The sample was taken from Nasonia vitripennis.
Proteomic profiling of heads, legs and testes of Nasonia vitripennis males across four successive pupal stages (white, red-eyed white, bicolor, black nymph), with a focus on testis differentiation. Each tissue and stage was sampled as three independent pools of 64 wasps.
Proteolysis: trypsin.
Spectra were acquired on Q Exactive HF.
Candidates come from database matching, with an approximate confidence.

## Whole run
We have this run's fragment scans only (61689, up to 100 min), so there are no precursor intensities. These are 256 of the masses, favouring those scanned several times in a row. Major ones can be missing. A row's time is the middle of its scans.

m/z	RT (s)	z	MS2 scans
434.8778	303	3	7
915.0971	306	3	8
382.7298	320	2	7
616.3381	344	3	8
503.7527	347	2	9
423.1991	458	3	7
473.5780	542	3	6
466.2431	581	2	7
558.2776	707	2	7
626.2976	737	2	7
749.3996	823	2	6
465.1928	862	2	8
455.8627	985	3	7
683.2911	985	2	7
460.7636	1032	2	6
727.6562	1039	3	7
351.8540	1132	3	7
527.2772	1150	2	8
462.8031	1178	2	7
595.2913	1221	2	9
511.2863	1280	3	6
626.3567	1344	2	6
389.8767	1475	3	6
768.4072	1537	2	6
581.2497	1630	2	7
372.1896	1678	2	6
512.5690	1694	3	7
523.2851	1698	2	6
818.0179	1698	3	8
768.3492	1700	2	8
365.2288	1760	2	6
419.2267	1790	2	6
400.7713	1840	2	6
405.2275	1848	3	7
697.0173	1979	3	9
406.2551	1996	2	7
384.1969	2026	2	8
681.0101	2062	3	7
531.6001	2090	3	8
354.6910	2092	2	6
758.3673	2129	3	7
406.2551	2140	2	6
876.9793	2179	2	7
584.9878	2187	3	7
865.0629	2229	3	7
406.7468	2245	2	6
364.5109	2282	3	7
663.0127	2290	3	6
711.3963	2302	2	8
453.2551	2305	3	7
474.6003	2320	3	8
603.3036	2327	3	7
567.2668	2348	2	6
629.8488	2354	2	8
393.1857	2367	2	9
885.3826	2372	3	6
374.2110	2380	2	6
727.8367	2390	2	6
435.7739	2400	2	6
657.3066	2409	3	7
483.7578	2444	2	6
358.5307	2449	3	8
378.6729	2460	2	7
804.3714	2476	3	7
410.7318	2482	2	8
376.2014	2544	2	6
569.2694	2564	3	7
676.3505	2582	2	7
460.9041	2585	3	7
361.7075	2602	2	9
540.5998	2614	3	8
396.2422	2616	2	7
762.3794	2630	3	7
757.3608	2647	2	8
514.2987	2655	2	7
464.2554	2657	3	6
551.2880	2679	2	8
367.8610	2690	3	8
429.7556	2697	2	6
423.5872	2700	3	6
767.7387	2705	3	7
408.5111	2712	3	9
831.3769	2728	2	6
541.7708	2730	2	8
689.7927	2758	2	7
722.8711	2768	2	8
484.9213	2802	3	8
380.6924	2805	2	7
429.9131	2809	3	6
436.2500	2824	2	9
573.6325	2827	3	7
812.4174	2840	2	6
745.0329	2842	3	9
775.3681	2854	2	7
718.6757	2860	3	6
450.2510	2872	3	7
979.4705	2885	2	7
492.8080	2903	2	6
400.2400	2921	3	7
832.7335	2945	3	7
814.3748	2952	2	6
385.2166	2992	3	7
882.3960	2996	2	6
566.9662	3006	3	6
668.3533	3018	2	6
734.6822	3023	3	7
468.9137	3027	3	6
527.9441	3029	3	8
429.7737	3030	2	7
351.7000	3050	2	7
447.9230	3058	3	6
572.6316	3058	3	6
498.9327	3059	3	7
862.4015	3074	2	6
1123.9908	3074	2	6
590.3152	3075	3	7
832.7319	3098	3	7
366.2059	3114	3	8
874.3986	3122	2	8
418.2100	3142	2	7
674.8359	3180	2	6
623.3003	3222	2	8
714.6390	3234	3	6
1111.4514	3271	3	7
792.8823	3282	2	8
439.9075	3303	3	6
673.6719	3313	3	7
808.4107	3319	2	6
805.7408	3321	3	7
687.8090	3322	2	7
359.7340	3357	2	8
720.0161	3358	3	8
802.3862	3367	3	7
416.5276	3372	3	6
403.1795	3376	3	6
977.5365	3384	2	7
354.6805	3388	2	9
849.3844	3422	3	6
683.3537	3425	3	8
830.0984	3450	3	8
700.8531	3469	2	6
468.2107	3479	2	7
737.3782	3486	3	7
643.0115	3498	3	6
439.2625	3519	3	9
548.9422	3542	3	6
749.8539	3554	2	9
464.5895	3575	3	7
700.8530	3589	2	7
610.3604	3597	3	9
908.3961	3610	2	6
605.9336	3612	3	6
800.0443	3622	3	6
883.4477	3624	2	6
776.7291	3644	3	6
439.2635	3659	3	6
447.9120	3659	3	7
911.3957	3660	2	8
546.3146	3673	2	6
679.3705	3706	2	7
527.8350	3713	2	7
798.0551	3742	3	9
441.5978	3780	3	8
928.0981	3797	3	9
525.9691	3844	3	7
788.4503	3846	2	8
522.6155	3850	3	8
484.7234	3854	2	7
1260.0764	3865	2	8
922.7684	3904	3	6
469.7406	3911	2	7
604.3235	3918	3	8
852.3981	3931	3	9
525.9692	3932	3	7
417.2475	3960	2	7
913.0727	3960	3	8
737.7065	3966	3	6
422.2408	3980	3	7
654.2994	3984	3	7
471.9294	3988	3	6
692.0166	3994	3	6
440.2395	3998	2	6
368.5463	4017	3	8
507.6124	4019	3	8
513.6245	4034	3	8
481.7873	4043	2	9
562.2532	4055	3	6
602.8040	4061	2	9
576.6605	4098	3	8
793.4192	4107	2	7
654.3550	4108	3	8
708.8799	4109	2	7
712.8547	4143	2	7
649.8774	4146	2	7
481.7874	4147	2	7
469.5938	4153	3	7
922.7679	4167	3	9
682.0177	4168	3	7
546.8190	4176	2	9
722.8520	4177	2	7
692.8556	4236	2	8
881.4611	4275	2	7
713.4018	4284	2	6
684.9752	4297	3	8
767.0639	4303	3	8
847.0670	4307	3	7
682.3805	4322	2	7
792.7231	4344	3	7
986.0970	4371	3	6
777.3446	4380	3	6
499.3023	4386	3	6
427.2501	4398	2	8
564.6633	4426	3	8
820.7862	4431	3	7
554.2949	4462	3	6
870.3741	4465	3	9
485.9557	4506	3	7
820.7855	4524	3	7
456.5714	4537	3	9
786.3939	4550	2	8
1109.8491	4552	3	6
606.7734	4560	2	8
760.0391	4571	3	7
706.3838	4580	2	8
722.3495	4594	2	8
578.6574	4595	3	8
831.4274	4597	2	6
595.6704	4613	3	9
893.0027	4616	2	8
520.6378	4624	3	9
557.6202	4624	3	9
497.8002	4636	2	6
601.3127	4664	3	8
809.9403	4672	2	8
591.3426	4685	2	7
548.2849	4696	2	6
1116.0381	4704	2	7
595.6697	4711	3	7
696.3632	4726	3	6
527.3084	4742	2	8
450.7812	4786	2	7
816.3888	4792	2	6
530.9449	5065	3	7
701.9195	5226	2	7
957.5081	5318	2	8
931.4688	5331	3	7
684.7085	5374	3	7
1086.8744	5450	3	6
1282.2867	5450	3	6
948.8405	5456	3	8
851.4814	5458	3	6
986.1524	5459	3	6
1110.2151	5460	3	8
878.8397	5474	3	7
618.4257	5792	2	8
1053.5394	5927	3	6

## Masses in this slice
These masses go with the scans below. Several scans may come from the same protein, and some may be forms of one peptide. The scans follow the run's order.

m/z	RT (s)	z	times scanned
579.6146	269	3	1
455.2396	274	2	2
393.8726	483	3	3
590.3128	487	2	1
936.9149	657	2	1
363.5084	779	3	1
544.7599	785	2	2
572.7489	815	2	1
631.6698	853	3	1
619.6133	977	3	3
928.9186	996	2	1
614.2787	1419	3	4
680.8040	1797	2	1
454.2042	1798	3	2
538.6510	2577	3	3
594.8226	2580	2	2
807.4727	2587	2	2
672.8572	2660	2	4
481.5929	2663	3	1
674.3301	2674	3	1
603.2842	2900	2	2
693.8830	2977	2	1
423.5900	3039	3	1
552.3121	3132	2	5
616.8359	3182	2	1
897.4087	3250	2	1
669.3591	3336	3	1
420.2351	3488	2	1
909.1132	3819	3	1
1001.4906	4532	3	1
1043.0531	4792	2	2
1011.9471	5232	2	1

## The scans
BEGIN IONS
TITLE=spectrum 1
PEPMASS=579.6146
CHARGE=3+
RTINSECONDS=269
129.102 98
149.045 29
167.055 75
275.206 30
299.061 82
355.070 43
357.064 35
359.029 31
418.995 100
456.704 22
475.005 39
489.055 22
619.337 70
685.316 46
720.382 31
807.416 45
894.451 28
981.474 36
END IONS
Explained peaks: y2 +KK 275.206; y6 619.337; y7 +T 720.382; y8 +S 807.416; y9 +S 894.451; y10 +S 981.474; b7 685.316; y1-H2O 129.102; b10-H2O²⁺ 456.704
Candidate: KEGDSPAASSSTATGDKK [fairly confident]

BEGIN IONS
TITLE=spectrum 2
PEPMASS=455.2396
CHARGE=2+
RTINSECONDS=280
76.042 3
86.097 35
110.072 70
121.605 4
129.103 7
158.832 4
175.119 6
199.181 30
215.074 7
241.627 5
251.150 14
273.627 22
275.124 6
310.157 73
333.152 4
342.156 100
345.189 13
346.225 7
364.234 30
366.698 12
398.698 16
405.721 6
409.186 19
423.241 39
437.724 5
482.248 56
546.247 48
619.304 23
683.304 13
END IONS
Explained peaks: y1 +R 175.119; y3 +SM(ox) 409.186; y4 +H 546.247; y4²⁺ 273.627; y5 +H 683.304; y5²⁺ 342.156; y6²⁺ +L 398.698; b3 +LLH 364.234; b4²⁺ +H 251.150; y3-CH4SO 345.189; y4-CH4SO 482.248; y4-CH4SO²⁺ 241.627; y5-CH4SO 619.304; y5-CH4SO²⁺ 310.157; y5-H2O²⁺ 333.152; y6-CH4SO²⁺ 366.698; b3-H2O 346.225; a2 199.181; precursor-CH4SO²⁺ 423.241; int(HH) 275.124; immonium L/I 86.097; immonium H 110.072
Candidate: LLHHSM(ox)R [confident]

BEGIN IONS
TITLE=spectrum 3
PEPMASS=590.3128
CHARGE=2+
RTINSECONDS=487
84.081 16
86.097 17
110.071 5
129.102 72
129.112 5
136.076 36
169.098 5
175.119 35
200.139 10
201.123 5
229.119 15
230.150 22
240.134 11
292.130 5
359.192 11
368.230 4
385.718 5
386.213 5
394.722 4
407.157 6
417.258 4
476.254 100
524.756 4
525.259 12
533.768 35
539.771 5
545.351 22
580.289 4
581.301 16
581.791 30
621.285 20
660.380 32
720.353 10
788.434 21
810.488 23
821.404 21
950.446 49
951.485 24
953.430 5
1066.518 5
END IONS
Explained peaks: y1 +R 175.119; y3 +NK 417.258; y4 +K 545.351; y5 +D 660.380; y6 +Q 788.434; y6²⁺ 394.722; y7²⁺ +Y 476.254; y8 +D 1066.518; y8²⁺ 533.768; b2 +LD 229.119; y6-H2O²⁺ 385.718; y6-NH3²⁺ 386.213; y8-H2O²⁺ 524.756; y8-NH3²⁺ 525.259; a2 201.123; precursor-H2O²⁺ 581.301; precursor-NH3²⁺ 581.791; int(YQ) 292.130; int(DYQ) 407.157; immonium K-NH3 84.081; immonium L/I 86.097; immonium R 129.112; immonium Y 136.076
Candidate: LDYQDKNKR [fairly confident]

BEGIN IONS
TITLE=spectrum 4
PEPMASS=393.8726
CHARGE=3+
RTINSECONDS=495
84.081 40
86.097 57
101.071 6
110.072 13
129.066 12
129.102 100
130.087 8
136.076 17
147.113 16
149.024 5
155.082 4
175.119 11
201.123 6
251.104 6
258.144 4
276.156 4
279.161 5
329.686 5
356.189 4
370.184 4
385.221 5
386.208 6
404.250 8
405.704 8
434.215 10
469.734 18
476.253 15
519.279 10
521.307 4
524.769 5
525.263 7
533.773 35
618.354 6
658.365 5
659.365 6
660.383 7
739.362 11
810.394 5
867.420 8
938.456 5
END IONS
The same neutral mass as scan 3, in a different charge state and at about the same time. Shared peaks include scan 3's y1, y5, y7²⁺ and y8²⁺.
Explained peaks: y1 +R 175.119; y5 660.383; y7²⁺ +YQ 476.253; y8²⁺ +D 533.773; y6-NH3²⁺ 386.208; y8-H2O²⁺ 524.769; y8-NH3²⁺ 525.263; a2 201.123; immonium K-NH3 84.081; immonium L/I 86.097; immonium Q 101.071; immonium Y 136.076
Candidate: LDYQDKNKR [fairly confident]
Another precursor seems to contribute: IKAGAGYDKEK, charge 3, m/z 393.88; its peaks: y1 147.113; y2 276.156; y3 404.250; y4 519.279; y6 739.362; y7 810.394; y8 867.420; y9 938.456

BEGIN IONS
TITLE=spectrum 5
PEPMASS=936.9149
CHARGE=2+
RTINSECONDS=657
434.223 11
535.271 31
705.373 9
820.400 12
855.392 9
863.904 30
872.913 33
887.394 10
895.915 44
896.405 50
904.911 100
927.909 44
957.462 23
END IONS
Explained peaks: y4 434.223; y5 +T 535.271; y7 +AV 705.373; y8 +D 820.400; y9 +H 957.462; precursor-CH4SO²⁺ 904.911; precursor-H2O²⁺ 927.909
Candidate: EAM(ox)GVM(ox)QHHDAVTGTEK [fairly confident]

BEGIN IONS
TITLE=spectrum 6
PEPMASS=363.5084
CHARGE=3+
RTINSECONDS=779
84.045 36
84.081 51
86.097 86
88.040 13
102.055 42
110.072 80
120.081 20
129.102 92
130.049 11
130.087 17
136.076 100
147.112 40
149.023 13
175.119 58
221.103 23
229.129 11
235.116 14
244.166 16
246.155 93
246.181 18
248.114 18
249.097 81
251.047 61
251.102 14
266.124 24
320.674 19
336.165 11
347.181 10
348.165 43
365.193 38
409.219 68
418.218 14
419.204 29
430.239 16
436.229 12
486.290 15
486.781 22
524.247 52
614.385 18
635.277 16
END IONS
Explained peaks: y1 +R 175.119; y2 +A 246.155; y3 +Y 409.219; y4 +D 524.247; b2 +QH 266.124; b3 +V 365.193; b4 +A 436.229; y2-NH3 229.129; y5-H2O 635.277; b2-H2O 248.114; b2-NH3 249.097; b3-H2O 347.181; b3-NH3 348.165; b4-H2O 418.218; b4-NH3 419.204; immonium E-H2O 84.045; immonium D 88.040; immonium E 102.055; immonium H 110.072; immonium Y 136.076
Candidate: QHVAEDYAR [confident]

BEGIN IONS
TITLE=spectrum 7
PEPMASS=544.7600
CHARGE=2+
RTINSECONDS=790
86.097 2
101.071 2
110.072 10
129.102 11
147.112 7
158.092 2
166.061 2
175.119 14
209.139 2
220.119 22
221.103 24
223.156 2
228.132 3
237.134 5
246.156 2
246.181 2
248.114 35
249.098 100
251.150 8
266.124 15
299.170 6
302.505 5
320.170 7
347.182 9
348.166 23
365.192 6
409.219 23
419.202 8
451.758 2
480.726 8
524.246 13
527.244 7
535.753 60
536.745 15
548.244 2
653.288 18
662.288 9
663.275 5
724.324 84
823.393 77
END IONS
The same neutral mass as scan 6, in a different charge state and at about the same time. Shared peaks include scan 6's b2, b3, y1, y2, y3 and y4.
Explained peaks: y1 +R 175.119; y2 +A 246.156; y3 +Y 409.219; y4 +D 524.246; y5 +E 653.288; y6 +A 724.324; y7 +V 823.393; y8²⁺ +H 480.726; b2 +QH 266.124; b3 +V 365.192; y1-NH3 158.092; b2-H2O 248.114; b2-NH3 249.098; b3-H2O 347.182; b3-NH3 348.166; b4-NH3 419.202; b5-NH3 548.244; b6-H2O 662.288; b6-NH3 663.275; a1 101.071; precursor-H2O²⁺ 535.753; int(HV-CO) 209.139; int(HV) 237.134; immonium H 110.072
Candidate: QHVAEDYAR [confident]

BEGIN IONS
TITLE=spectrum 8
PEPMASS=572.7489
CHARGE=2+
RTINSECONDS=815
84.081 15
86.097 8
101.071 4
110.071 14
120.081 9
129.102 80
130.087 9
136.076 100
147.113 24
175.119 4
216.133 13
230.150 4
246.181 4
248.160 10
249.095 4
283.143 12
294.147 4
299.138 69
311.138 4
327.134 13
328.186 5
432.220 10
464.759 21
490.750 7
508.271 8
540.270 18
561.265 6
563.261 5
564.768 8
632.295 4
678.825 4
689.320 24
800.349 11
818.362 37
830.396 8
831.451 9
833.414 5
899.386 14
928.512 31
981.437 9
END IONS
Explained peaks: y1 +K 147.113; y4 +GNN 432.220; y5 +E 561.265; y6 +A 632.295; y7 +G 689.320; y8 +E 818.362; b2 +YY 327.134; y1-H2O 129.102; y1-NH3 130.087; y8-H2O 800.349; a2 299.138; immonium K-NH3 84.081; immonium Y 136.076
Candidate: YYEGAEGNNK [confident]

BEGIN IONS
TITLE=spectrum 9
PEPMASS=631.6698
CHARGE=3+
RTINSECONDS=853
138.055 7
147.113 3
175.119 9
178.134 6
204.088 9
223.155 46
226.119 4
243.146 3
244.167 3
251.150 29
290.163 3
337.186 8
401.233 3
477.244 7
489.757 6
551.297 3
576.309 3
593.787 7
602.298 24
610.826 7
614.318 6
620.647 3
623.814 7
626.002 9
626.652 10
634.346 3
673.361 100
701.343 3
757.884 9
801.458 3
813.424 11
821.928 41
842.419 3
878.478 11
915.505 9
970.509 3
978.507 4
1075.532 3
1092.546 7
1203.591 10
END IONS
Explained peaks: y1 +R 175.119; y4 +TNS 477.244; y5 +V 576.309; y6 +P 673.361; y6²⁺ 337.186; y7 +K 801.458; y7²⁺ 401.233; y8 +N 915.505; y12²⁺ 701.343; y13²⁺ +L 757.884; y14²⁺ +K 821.928; y15²⁺ +I 878.478; b2 +HI 251.150; b8 978.507; b8²⁺ 489.757; b9 +N 1092.546; b10²⁺ +K 610.826; y14-NH3²⁺ 813.424; b9-NH3 1075.532; a2 223.155; precursor-NH3³⁺ 626.002; int(NK) 243.146
Candidate: HIKLENNENKPVTNSR [confident]

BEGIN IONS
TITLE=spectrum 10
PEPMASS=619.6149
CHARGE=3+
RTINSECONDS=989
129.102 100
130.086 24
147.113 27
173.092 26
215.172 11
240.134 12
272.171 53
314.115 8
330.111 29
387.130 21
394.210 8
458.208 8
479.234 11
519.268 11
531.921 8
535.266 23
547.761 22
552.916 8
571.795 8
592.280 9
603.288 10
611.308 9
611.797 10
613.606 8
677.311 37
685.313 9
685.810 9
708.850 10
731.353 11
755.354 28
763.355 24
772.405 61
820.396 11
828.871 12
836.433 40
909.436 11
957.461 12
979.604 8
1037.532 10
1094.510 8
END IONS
Against scan 5, the neutral mass is about 15.99 Da lighter. The peaks in common include that scan's y5, y8 and y9.
Explained peaks: y1 +K 147.113; y5 535.266; y8 +DAV 820.396; y9 +H 957.461; y9²⁺ 479.234; y10 +H 1094.510; y10²⁺ 547.761; y11²⁺ +Q 611.797; y12²⁺ +M 677.311; y14²⁺ +GV 755.354; y15²⁺ +M(ox) 828.871; y15³⁺ 552.916; y1-H2O 129.102; y1-NH3 130.086; y11-NH3²⁺ 603.288; b3-H2O 330.111; b4-H2O 387.130; a2 173.092; precursor-H2O³⁺ 613.606
Candidate: EAM(ox)GVMQHHDAVTGTEK [confident]

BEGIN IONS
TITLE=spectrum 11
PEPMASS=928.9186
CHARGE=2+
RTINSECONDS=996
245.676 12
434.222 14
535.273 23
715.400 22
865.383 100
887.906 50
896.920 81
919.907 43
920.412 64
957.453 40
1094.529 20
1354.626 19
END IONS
Same neutral mass as scan 10, in a different charge state and at about the same time. A modification may sit on another residue here, which would move the fragments between the two sites. Recurring here: that scan's y5, y9 and y10.
Explained peaks: y4 434.222; y5 +T 535.273; y9 957.453; y10 +H 1094.529; precursor-CH4SO²⁺ 896.920; precursor-H2O²⁺ 919.907; precursor-NH3²⁺ 920.412
Candidate: EAMGVM(ox)QHHDAVTGTEK [tentative] or EAM(ox)GVMQHHDAVTGTEK [doubtful]
Same sequence; the site is what is uncertain.

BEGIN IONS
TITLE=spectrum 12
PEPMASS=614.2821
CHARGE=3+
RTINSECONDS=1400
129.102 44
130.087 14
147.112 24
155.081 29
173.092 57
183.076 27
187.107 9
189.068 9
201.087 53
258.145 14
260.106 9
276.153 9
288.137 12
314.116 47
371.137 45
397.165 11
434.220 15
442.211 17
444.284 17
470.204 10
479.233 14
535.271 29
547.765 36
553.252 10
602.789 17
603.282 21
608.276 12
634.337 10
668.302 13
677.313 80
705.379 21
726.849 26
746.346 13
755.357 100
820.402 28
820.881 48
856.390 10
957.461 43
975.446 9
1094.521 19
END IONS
Relative to scan 10, this peptide measures about 16.00 Da lighter. The peaks in common include scan 10's y5, y8, y9, y9²⁺, y10, y10²⁺, y12²⁺ and y14²⁺. Shifted by that mass, divided by the ion's charge: that scan's y15²⁺ to 820.881.
Explained peaks: y1 +K 147.112; y2 +E 276.153; y4 +GT 434.220; y5 +T 535.271; y6 +V 634.337; y7 +A 705.379; y8 +D 820.402; y9 +H 957.461; y9²⁺ 479.233; y10 +H 1094.521; y10²⁺ 547.765; y12²⁺ +MQ 677.313; y13²⁺ +V 726.849; y14²⁺ +G 755.357; y15²⁺ +M 820.881; y16²⁺ +A 856.390; b2 +EA 201.087; y1-H2O 129.102; y1-NH3 130.087; y2-H2O 258.145; y11-H2O²⁺ 602.789; y11-NH3²⁺ 603.282; y12-H2O²⁺ 668.302; y14-H2O²⁺ 746.346; b2-H2O 183.076; b3-H2O 314.116; b4-H2O 371.137; b5-H2O 470.204; a2 173.092; precursor-H2O³⁺ 608.276; int(MG) 189.068; int(MQ) 260.106; int(MGV) 288.137; int(MQH) 397.165
Candidate: EAMGVMQHHDAVTGTEK [confident]

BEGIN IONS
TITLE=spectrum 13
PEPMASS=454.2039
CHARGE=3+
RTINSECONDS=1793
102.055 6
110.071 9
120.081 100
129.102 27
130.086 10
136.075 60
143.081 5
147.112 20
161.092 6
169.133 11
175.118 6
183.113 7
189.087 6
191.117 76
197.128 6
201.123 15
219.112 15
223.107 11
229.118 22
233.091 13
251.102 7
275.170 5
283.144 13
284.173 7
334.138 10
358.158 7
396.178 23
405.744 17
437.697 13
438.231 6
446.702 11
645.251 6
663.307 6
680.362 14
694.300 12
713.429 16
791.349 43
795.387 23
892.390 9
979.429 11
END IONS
Explained peaks: y1 +K 147.112; y2 +H 284.173; y5 +SC(cam)Y 694.300; y6 +P 791.349; y6²⁺ 396.178; y7 +T 892.390; y7²⁺ 446.702; y8 +S 979.429; b2 +AF 219.112; y1-H2O 129.102; y1-NH3 130.086; y7-H2O²⁺ 437.697; a2 191.117; int(ST-CO) 161.092; int(ST) 189.087; int(YS-CO) 223.107; int(YS-H2O) 233.091; int(YS) 251.102; immonium H 110.071; immonium F 120.081; immonium Y 136.075
Candidate: AFYSTPSC(cam)YHK [confident]
Another precursor seems to contribute: LDELYQK, charge 2, m/z 454.74; its peaks: b2 229.118; y2 275.170; b3 358.158; y3 438.231; y5 680.362; y6 795.387

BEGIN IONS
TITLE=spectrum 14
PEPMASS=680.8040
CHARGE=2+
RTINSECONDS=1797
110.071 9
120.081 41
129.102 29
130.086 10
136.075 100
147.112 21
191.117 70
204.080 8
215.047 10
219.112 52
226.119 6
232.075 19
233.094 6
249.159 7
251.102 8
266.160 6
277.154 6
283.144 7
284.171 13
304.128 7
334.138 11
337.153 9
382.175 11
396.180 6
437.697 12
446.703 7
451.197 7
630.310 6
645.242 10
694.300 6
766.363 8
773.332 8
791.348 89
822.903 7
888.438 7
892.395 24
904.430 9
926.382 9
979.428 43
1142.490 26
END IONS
The same neutral mass as scan 13, at another charge and at about the same time. Shared peaks include that scan's y1, y2, y5, y6, y6²⁺, y7, y7²⁺ and y8.
Explained peaks: y1 +K 147.112; y2 +H 284.171; y5 +SC(cam)Y 694.300; y6 +P 791.348; y6²⁺ 396.180; y7 +T 892.395; y7²⁺ 446.703; y8 +S 979.428; y9 +Y 1142.490; b2 +AF 219.112; b3 +Y 382.175; y1-H2O 129.102; y1-NH3 130.086; y2-H2O 266.160; y6-H2O 773.332; y7-H2O²⁺ 437.697; b4-H2O 451.197; a2 191.117; int(YS-H2O) 233.094; int(YS) 251.102; int(PSC(cam)YH) 645.242; immonium H 110.071; immonium F 120.081; immonium Y 136.075
Candidate: AFYSTPSC(cam)YHK [confident]

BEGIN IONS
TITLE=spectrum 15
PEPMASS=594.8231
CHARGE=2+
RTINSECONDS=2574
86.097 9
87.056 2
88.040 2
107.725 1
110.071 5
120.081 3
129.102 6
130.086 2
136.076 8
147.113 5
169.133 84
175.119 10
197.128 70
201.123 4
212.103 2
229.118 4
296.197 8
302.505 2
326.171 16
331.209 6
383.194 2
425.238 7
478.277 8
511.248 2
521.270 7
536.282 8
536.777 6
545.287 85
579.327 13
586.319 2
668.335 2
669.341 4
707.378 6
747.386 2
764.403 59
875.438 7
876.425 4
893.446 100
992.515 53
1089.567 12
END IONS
Explained peaks: y1 +R 175.119; y3 +GV 331.209; y4 +F 478.277; y5 +T 579.327; y6 +Q 707.378; y7 +G 764.403; y8 +E 893.446; y9 +V 992.515; y10 +P 1089.567; y10²⁺ 545.287; b2 +VP 197.128; b3 +V 296.197; b4 +E 425.238; y8-H2O 875.438; y8-NH3 876.425; y10-H2O²⁺ 536.282; y10-NH3²⁺ 536.777; a2 169.133; int(VE-CO) 201.123; int(VE) 229.118; int(PVE) 326.171; int(PVEG) 383.194; int(PVEGQ) 511.248; immonium F 120.081
Candidate: VPVEGQTFGVR [confident]

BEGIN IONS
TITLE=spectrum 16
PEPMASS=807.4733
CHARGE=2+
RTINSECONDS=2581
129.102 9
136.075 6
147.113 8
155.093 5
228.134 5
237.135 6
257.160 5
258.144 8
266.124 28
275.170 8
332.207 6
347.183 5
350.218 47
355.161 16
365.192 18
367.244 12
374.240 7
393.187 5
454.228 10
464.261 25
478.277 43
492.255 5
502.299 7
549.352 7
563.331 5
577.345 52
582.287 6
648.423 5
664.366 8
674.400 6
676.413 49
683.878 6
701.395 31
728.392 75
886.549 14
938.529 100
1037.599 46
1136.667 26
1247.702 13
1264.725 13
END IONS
Explained peaks: y1 +K 147.113; y2 +Q 275.170; y3 +V 374.240; y4 +Q 502.299; y6 +PE 728.392; y8 +PI 938.529; y9 +V 1037.599; y10 +V 1136.667; y11 +Q 1264.725; y12²⁺ +H 701.395; b3 +IVH 350.218; b4 +Q 478.277; b5 +V 577.345; b6 +V 676.413; b8 +PI 886.549; y1-H2O 129.102; y2-H2O 257.160; y2-NH3 258.144; y11-NH3 1247.702; b3-H2O 332.207; a5 549.352; a6 648.423; int(QV) 228.134; int(VH) 237.135; int(HQ) 266.124; int(PEQ) 355.161; int(VHQ) 365.192; int(PEQV) 454.228; int(VHQV) 464.261; int(PEQVQ) 582.287; int(PIPEQV) 664.366
Candidate: IVHQVVPIPEQVQK [confident]

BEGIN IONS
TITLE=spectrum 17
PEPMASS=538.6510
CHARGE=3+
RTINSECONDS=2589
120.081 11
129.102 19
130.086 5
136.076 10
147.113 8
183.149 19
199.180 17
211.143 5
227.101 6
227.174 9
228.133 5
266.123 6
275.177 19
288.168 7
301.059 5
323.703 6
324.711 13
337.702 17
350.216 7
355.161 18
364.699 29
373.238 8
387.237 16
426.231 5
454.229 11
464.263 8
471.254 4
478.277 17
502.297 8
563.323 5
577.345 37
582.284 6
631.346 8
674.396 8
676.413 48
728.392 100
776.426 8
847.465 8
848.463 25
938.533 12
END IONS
The same neutral mass as scan 16, in a different charge state and at about the same time. The peaks in common include that scan's b3, b4, b5, b6, y1, y4, y6 and y8.
Explained peaks: y1 +K 147.113; y4 +QVQ 502.297; y5 +E 631.346; y6 +P 728.392; y6²⁺ 364.699; y8 +PI 938.533; b3 +IVH 350.216; b4 +Q 478.277; b5 +V 577.345; b6 +V 676.413; b7²⁺ +P 387.237; y1-H2O 129.102; y1-NH3 130.086; int(PI-CO) 183.149; int(PI) 211.143; int(PE) 227.101; int(QV) 228.133; int(HQ) 266.123; int(PEQ) 355.161; int(PEQV) 454.229; int(VHQV) 464.263; int(PEQVQ) 582.284
Candidate: IVHQVVPIPEQVQK [confident]

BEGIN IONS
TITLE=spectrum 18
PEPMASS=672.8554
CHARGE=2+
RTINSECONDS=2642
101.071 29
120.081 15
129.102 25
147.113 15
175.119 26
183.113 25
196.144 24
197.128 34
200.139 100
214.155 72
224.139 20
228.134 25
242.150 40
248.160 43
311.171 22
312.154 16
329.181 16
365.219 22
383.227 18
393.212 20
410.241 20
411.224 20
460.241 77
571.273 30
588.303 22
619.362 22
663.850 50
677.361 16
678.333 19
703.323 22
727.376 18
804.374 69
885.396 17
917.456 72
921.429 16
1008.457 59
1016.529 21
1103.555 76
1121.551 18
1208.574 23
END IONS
Explained peaks: y1 +K 147.113; y2 +T 248.160; y4 +PD 460.241; y5 +Q 588.303; y6 +D 703.323; y7 +T 804.374; y8 +L 917.456; y9 +V 1016.529; y10 +S 1103.555; b2 +QL 242.150; b3 +S 329.181; y1-H2O 129.102; y5-NH3 571.273; b2-H2O 224.139; b3-H2O 311.171; b3-NH3 312.154; b4-H2O 410.241; b4-NH3 411.224; a1 101.071; a2 214.155; precursor-H2O²⁺ 663.850
Candidate: QLSVLTDQPDTK [confident]

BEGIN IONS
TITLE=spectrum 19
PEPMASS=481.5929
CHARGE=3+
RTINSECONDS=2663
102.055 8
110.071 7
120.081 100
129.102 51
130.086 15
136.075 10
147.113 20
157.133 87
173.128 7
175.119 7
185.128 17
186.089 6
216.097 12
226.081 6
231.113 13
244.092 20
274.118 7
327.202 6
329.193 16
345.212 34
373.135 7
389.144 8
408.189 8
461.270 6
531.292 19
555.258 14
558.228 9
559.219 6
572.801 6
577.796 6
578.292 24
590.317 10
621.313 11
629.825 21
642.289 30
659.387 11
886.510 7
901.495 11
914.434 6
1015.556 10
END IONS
Explained peaks: y1 +K 147.113; y3 +PT 345.212; y4 +W 531.292; y5 +K 659.387; y7 +NI 886.510; y8 +E 1015.556; y9²⁺ +E 572.801; y10²⁺ +N 629.825; b2 +AL 185.128; y1-H2O 129.102; y1-NH3 130.086; y3-H2O 327.202; y10-NH3²⁺ 621.313; a2 157.133; int(NEE) 373.135; immonium E 102.055
Candidate: ALNEENIKWPTK [confident]

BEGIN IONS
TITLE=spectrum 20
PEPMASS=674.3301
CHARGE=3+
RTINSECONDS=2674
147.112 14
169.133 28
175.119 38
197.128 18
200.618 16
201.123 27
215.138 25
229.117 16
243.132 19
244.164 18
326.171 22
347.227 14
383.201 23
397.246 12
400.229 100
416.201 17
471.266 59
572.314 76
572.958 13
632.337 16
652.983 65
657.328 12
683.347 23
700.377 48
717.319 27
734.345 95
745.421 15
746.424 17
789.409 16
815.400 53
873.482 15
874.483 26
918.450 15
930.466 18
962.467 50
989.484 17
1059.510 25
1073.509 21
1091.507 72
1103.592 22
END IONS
Explained peaks: y1 +R 175.119; y4 +PGA 400.229; y4²⁺ 200.618; y5 +A 471.266; y6 +T 572.314; y7 +Q 700.377; y8 +D 815.400; y9 +F 962.467; y10 +E 1091.507; b6 734.345; b7²⁺ +P 416.201; b8 +V 930.466; b9 +E 1059.510; y4-NH3 383.201; y7-NH3 683.347; b6-NH3 717.319; int(PV-CO) 169.133; int(PV) 197.128; int(VE-CO) 201.123; int(VE) 229.117; int(PVE) 326.171
Candidate: VKNDYNPVEFDQTAPGAR [confident]

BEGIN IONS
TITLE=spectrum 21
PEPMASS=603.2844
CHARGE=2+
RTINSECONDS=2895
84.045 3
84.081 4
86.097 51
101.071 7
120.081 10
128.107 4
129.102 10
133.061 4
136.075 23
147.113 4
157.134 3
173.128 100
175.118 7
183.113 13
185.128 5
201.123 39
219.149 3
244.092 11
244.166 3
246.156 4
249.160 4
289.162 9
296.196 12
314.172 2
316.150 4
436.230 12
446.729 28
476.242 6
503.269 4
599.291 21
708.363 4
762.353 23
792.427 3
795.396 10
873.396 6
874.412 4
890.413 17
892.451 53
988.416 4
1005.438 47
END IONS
Explained peaks: y1 +R 175.118; y3 +GG 289.162; y4 +F 436.230; y5 +Y 599.291; y6 +Y 762.353; y7 +Q 890.413; y8 +D 1005.438; b2 +TV 201.123; b3 +D 316.150; y7-NH3 873.396; y8-NH3 988.416; b2-H2O 183.113; a2 173.128; int(DQ) 244.092; immonium Q-NH3 84.045; immonium Q 101.071; immonium F 120.081; immonium Y 136.075
Candidate: TVDQYYFGGR [confident]

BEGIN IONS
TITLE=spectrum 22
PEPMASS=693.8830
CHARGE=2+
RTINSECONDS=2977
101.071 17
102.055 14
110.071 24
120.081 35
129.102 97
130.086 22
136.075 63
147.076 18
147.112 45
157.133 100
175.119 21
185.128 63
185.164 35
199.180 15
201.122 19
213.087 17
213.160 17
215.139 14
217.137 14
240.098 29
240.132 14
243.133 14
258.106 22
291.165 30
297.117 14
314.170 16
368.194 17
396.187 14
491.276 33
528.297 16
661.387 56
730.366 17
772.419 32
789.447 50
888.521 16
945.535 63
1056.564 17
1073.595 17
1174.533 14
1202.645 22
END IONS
Explained peaks: y1 +K 147.112; y3 +GS 291.165; y5 +SI 491.276; y7 +GL 661.387; y8 +Q 789.447; y9 +V 888.521; y10 +G 945.535; y11 +Q 1073.595; y12 +E 1202.645; b2 +AI 185.128; b3 +E 314.170; y1-H2O 129.102; y1-NH3 130.086; y8-NH3 772.419; y11-NH3 1056.564; y11-H2O²⁺ 528.297; a2 157.133; int(LS) 201.122; int(IE-CO) 215.139; int(EQ-H2O) 240.098; int(IE) 243.133; int(EQ) 258.106; immonium Q 101.071; immonium E 102.055
Candidate: AIEQGVQGLSIGSK [confident]

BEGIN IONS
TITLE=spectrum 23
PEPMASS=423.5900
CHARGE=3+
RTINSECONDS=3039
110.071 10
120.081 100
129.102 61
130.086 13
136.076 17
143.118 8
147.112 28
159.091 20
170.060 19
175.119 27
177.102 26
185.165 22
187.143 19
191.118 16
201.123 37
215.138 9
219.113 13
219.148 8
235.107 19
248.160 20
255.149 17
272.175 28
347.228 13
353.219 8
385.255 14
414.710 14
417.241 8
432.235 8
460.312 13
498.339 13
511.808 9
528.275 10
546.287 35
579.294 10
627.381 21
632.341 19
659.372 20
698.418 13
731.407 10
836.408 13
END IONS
Explained peaks: y1 +K 147.112; y2 +T 248.160; y3 +V 347.228; y4 +L 460.312; y1-H2O 129.102; y1-NH3 130.086; a2 201.123
Candidate: DLKPQNLLVTK [fairly confident]

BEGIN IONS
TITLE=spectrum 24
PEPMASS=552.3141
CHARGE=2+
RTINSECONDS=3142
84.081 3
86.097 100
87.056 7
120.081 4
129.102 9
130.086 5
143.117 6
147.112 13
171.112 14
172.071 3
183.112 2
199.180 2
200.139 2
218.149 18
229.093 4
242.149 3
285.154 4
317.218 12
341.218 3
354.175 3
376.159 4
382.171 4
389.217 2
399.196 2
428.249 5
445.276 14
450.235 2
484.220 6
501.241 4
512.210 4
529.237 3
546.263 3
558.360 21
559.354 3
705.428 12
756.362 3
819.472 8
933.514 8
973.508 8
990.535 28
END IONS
Explained peaks: y1 +K 147.112; y2 +A 218.149; y3 +V 317.218; y4 +Q 445.276; y5 +L 558.360; y6 +F 705.428; y7 +N 819.472; y8 +N 933.514; y9 +G 990.535; b2 +IG 171.112; b3 +N 285.154; b4 +N 399.196; b5 +F 546.263; y1-H2O 129.102; y1-NH3 130.086; y2-H2O 200.139; y4-NH3 428.249; y9-NH3 973.508; b4-NH3 382.171; b5-NH3 529.237; a2 143.117; int(GN) 172.071; int(NN) 229.093; int(LQ) 242.149; int(LQV) 341.218; int(NNF) 376.159; int(FLQ) 389.217; immonium K-NH3 84.081; immonium L/I 86.097; immonium N 87.056; immonium F 120.081
Candidate: IGNNFLQVAK [confident]

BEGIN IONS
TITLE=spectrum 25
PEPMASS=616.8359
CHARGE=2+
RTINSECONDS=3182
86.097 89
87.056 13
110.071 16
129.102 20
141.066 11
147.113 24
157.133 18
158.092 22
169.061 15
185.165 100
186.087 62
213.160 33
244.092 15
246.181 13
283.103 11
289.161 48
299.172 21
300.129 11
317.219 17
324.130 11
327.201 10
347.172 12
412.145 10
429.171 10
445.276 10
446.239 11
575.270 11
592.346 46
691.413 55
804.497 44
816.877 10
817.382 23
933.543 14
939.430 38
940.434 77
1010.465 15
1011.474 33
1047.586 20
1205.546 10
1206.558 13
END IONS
Explained peaks: y1 +K 147.113; y2 +V 246.181; y3 +A 317.219; y4 +Q 445.276; y5 +F 592.346; y6 +V 691.413; y7 +L 804.497; y8 +E 933.543; y9 +N 1047.586; b2 +AN 186.087; b3 +N 300.129; b4 +E 429.171; y1-H2O 129.102; b2-NH3 169.061; b3-NH3 283.103; b4-NH3 412.145; a2 158.092; int(LV-CO) 185.165; int(LV) 213.160; int(NE) 244.092; int(QAV) 299.172; int(FQA) 347.172; int(VFQA) 446.239; immonium L/I 86.097; immonium N 87.056
Candidate: ANNELVFQAVK [confident]

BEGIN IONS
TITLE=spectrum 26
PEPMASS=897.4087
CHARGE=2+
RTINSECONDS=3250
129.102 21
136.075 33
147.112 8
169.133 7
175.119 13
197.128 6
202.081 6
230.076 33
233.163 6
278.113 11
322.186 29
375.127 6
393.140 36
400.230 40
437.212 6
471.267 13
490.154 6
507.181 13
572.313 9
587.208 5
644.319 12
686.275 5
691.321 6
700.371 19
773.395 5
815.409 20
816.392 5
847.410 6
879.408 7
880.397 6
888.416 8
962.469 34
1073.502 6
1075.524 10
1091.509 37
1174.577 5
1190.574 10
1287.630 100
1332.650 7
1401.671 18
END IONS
Compared with scan 20, the neutral mass is about 227.17 Da lighter. The peaks in common include scan 20's y1, y4, y5, y6, y7, y9 and y10. Shifted by that mass: scan 20's b6 to 507.181 (b4 here).
Explained peaks: y1 +R 175.119; y4 +PGA 400.230; y5 +A 471.267; y6 +T 572.313; y7 +Q 700.371; y9 +FD 962.469; y10 +E 1091.509; y11 +V 1190.574; y12 +P 1287.630; y12²⁺ 644.319; y13 +N 1401.671; b2 +ND 230.076; b3 +Y 393.140; b4 +N 507.181; y10-H2O 1073.502; b3-H2O 375.127; b4-NH3 490.154; b5-NH3 587.208; b6-NH3 686.275; a2 202.081; int(PV-CO) 169.133; int(PV) 197.128; int(YN) 278.113; immonium Y 136.075
Candidate: NDYNPVEFDQTAPGAR [confident]

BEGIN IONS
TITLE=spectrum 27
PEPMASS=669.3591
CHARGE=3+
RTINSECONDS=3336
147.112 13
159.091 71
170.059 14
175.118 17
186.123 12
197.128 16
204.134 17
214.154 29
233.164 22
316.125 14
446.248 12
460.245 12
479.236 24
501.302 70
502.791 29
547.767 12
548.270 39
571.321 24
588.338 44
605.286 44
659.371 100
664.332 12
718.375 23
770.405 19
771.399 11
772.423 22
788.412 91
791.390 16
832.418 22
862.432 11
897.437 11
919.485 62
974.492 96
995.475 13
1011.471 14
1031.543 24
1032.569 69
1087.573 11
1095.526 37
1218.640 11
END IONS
Explained peaks: y1 +K 147.112; y2 +G 204.134; y5 +PSL 501.302; y6 +S 588.338; y7 +A 659.371; y8 +E 788.412; y9 +W 974.492; y10 +I 1087.573; b7 772.423; b8 +F 919.485; b8²⁺ 460.245; b9 +I 1032.569; b10 +W 1218.640; y8-H2O 770.405; y9-NH3²⁺ 479.236; immonium W 159.091
Candidate: LKDKTGEFIWEASPSLGK [confident]
Another precursor seems to contribute: GKYSEVFEAYNITNNEK, charge 3, m/z 669.32; its peaks: b2 186.123; y5 605.286; b6 664.332; y6 718.375; y7 832.418; y8 995.475; b9 1011.471

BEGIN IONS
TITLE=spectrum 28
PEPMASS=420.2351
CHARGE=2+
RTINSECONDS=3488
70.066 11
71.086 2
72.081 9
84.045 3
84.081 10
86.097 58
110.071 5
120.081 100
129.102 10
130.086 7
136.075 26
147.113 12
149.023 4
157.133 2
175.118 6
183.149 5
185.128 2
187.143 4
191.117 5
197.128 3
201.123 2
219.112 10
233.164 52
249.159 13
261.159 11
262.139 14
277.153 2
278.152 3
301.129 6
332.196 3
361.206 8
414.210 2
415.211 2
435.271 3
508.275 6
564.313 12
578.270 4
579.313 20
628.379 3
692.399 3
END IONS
Explained peaks: y1 +K 147.113; y2 +D 262.139; y3 +V 361.206; y4 +F 508.275; y5 +A 579.313; y6 +L 692.399; b2 +FL 261.159; b3 +A 332.196; y1-H2O 129.102; y1-NH3 130.086; a2 233.164; int(LA-CO) 157.133; int(LA) 185.128; int(AF-CO) 191.117; int(AF) 219.112; immonium V 72.081; immonium K-NH3 84.081; immonium L/I 86.097; immonium F 120.081
Candidate: FLAFVDK [confident]

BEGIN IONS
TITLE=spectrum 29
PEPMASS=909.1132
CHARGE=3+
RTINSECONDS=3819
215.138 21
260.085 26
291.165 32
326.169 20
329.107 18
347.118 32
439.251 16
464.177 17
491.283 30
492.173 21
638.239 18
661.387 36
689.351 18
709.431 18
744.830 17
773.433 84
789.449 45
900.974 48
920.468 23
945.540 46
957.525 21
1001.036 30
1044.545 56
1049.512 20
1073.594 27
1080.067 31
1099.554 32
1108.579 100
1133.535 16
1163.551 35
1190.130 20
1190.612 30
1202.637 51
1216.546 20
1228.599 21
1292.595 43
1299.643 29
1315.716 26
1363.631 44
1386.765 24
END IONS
Against scan 22, the neutral mass is about 1338.57 Da heavier. The peaks in common include scan 22's y3, y5, y7, y8, y10, y11 and y12.
Explained peaks: y3 +GSK 291.165; y5 +SI 491.283; y7 +GL 661.387; y8 +Q 789.449; y10 +GV 945.540; y11 +Q 1073.594; y12 +E 1202.637; y13 +I 1315.716; y14 +A 1386.765; y18²⁺ 900.974; y19²⁺ +I 957.525; y20²⁺ +S 1001.036; y21²⁺ +S 1044.545; y22²⁺ +A 1080.067; y23²⁺ +G 1108.579; y24²⁺ +Y 1190.130; b3 +SGD 260.085; b4 +S 347.118; b7 +YGA 638.239; y23-H2O²⁺ 1099.554; b4-H2O 329.107; b5-H2O 492.173
Candidate: SGDSYGASSIGDNKAIEQGVQGLSIGSK [confident]

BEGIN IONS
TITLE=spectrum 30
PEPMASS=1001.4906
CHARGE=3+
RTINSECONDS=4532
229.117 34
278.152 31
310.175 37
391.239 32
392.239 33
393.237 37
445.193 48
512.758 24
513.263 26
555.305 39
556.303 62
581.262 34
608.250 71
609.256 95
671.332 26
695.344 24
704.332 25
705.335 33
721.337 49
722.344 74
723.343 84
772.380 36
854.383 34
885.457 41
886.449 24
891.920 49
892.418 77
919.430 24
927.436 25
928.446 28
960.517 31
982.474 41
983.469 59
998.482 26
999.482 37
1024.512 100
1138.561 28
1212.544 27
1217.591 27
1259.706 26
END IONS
Explained peaks: no ion series assigned
Candidate: no reliable match

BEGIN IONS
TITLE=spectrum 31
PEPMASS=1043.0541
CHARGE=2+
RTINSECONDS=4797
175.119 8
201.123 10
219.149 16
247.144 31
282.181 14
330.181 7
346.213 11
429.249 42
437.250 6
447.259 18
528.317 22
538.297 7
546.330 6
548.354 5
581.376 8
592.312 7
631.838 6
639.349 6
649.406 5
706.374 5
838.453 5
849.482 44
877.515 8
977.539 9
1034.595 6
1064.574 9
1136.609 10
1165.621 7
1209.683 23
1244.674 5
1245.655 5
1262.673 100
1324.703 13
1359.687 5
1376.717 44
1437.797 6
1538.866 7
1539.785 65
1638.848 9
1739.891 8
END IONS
Explained peaks: y1 +R 175.119; y3 +YV 437.250; y4 +T 538.297; y5 +T 639.349; y7 +PL 849.482; y8 +Q 977.539; y9 +S 1064.574; y10 +T 1165.621; y11 +P 1262.673; y11²⁺ 631.838; y12 +N 1376.717; y13 +Y 1539.785; y14 +V 1638.848; y15 +T 1739.891; b2 +FV 247.144; b3 +V 346.213; b4 +T 447.259; b5 +V 546.330; y11-H2O 1244.674; y11-NH3 1245.655; y12-NH3 1359.687; b4-H2O 429.249; b5-H2O 528.317; a2 219.149; int(VT) 201.123
Candidate: FVVTVYNPTSQPLTTYVR [confident]

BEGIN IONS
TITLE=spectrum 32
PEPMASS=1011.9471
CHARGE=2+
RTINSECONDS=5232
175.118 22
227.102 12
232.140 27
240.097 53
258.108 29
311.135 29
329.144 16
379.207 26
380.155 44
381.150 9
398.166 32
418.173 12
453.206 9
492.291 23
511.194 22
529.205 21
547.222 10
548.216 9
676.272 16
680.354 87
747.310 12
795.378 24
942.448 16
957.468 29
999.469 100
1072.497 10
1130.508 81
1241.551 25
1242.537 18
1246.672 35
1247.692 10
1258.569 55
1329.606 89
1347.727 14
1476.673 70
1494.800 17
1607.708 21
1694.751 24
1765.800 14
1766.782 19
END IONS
Explained peaks: y1 +R 175.118; y2 +G 232.140; y3 +F 379.207; y4 +L 492.291; y6 +GM 680.354; y7 +D 795.378; y8 +F 942.448; y9 +G 999.469; y10 +M 1130.508; y11 +Q 1258.569; y12 +A 1329.606; y13 +F 1476.673; y14 +M 1607.708; y15 +S 1694.751; b2 +EQ 258.108; b3 +A 329.144; b5 +SM 547.222; y11-NH3 1241.551; b2-H2O 240.097; b3-H2O 311.135; b4-H2O 398.166; b5-H2O 529.205; b6-H2O 676.272; b7-H2O 747.310; int(QASM) 418.173
Candidate: EQASMFAQMGFDGMLFGR [confident]

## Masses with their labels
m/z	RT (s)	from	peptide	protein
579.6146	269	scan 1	KEGDSPAASSSTATGDKK	cyclin-dependent kinase (A0A7M7QAF8)
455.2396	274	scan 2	LLHHSM(ox)R	Alpha-mannosidase (A0A7M7GHV9)
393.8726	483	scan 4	LDYQDKNKR	Alpha-mannosidase (A0A7M7GHV9)
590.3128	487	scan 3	LDYQDKNKR	Alpha-mannosidase (A0A7M7GHV9)
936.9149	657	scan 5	EAM(ox)GVM(ox)QHHDAVTGTEK	Alpha-mannosidase (A0A7M7GHV9)
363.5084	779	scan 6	QHVAEDYAR	Alpha-mannosidase (A0A7M7GHV9)
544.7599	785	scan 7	QHVAEDYAR	Alpha-mannosidase (A0A7M7GHV9)
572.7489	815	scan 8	YYEGAEGNNK	Alpha-mannosidase (A0A7M7GHV9)
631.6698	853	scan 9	HIKLENNENKPVTNSR	YTH domain-containing protein (A0A7M7H6L2)
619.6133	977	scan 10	EAM(ox)GVMQHHDAVTGTEK	Alpha-mannosidase (A0A7M7GHV9)
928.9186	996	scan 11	EAMGVM(ox)QHHDAVTGTEK (site uncertain)	Alpha-mannosidase (A0A7M7GHV9)
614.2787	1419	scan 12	EAMGVMQHHDAVTGTEK	Alpha-mannosidase (A0A7M7GHV9)
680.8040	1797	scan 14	AFYSTPSC(cam)YHK	Alpha-mannosidase (A0A7M7GHV9)
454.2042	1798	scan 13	AFYSTPSC(cam)YHK	Alpha-mannosidase (A0A7M7GHV9)
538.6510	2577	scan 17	IVHQVVPIPEQVQK	Alpha-mannosidase (A0A7M7GHV9)
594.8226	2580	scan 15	VPVEGQTFGVR	Alpha-mannosidase (A0A7M7GHV9)
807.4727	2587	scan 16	IVHQVVPIPEQVQK	Alpha-mannosidase (A0A7M7GHV9)
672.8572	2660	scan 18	QLSVLTDQPDTK	Alpha-mannosidase (A0A7M7GHV9)
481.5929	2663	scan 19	ALNEENIKWPTK	Alpha-mannosidase (A0A7M7GHV9)
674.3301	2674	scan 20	VKNDYNPVEFDQTAPGAR	YTH domain-containing protein (A0A7M7H6L2)
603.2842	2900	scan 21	TVDQYYFGGR	Alpha-mannosidase (A0A7M7GHV9)
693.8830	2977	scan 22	AIEQGVQGLSIGSK	YTH domain-containing protein (A0A7M7H6L2)
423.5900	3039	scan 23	DLKPQNLLVTK	cyclin-dependent kinase (A0A7M7QAF8)
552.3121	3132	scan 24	IGNNFLQVAK	Alpha-mannosidase (A0A7M7GHV9)
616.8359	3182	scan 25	ANNELVFQAVK	Alpha-mannosidase (A0A7M7GHV9)
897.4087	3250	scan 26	NDYNPVEFDQTAPGAR	YTH domain-containing protein (A0A7M7H6L2)
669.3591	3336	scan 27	LKDKTGEFIWEASPSLGK	Alpha-mannosidase (A0A7M7GHV9)
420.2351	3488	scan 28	FLAFVDK	Alpha-mannosidase (A0A7M7GHV9)
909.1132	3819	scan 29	SGDSYGASSIGDNKAIEQGVQGLSIGSK	YTH domain-containing protein (A0A7M7H6L2)
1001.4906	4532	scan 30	unknown	-
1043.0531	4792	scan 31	FVVTVYNPTSQPLTTYVR	Alpha-mannosidase (A0A7M7GHV9)
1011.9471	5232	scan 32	EQASMFAQMGFDGMLFGR	Alpha-mannosidase (A0A7M7GHV9)

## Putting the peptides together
- Scans 1 and 23: 2 peptides of cyclin-dependent kinase (A0A7M7QAF8). These scans cover residues 86-103 and 276-286 of its 436 residues.
- Scans 2, 3, 4, 5, 6, 7, 8, 10, 11, 12, 13, 14, 15, 16, 17, 18, 19, 21, 24, 25, 27, 28, 31 and 32: 17 peptides of Alpha-mannosidase (A0A7M7GHV9). These scans cover residues 66-75, 189-233, 282-288, 335-357, 388-409, 416-448, 493-521, 528-541, 549-559 and 625-634 of its 1010 residues.
- Scans 9, 20, 22, 26 and 29: 5 peptides of YTH domain-containing protein (A0A7M7H6L2). These scans cover residues 160-187, 413-430 and 532-547 of its 652 residues.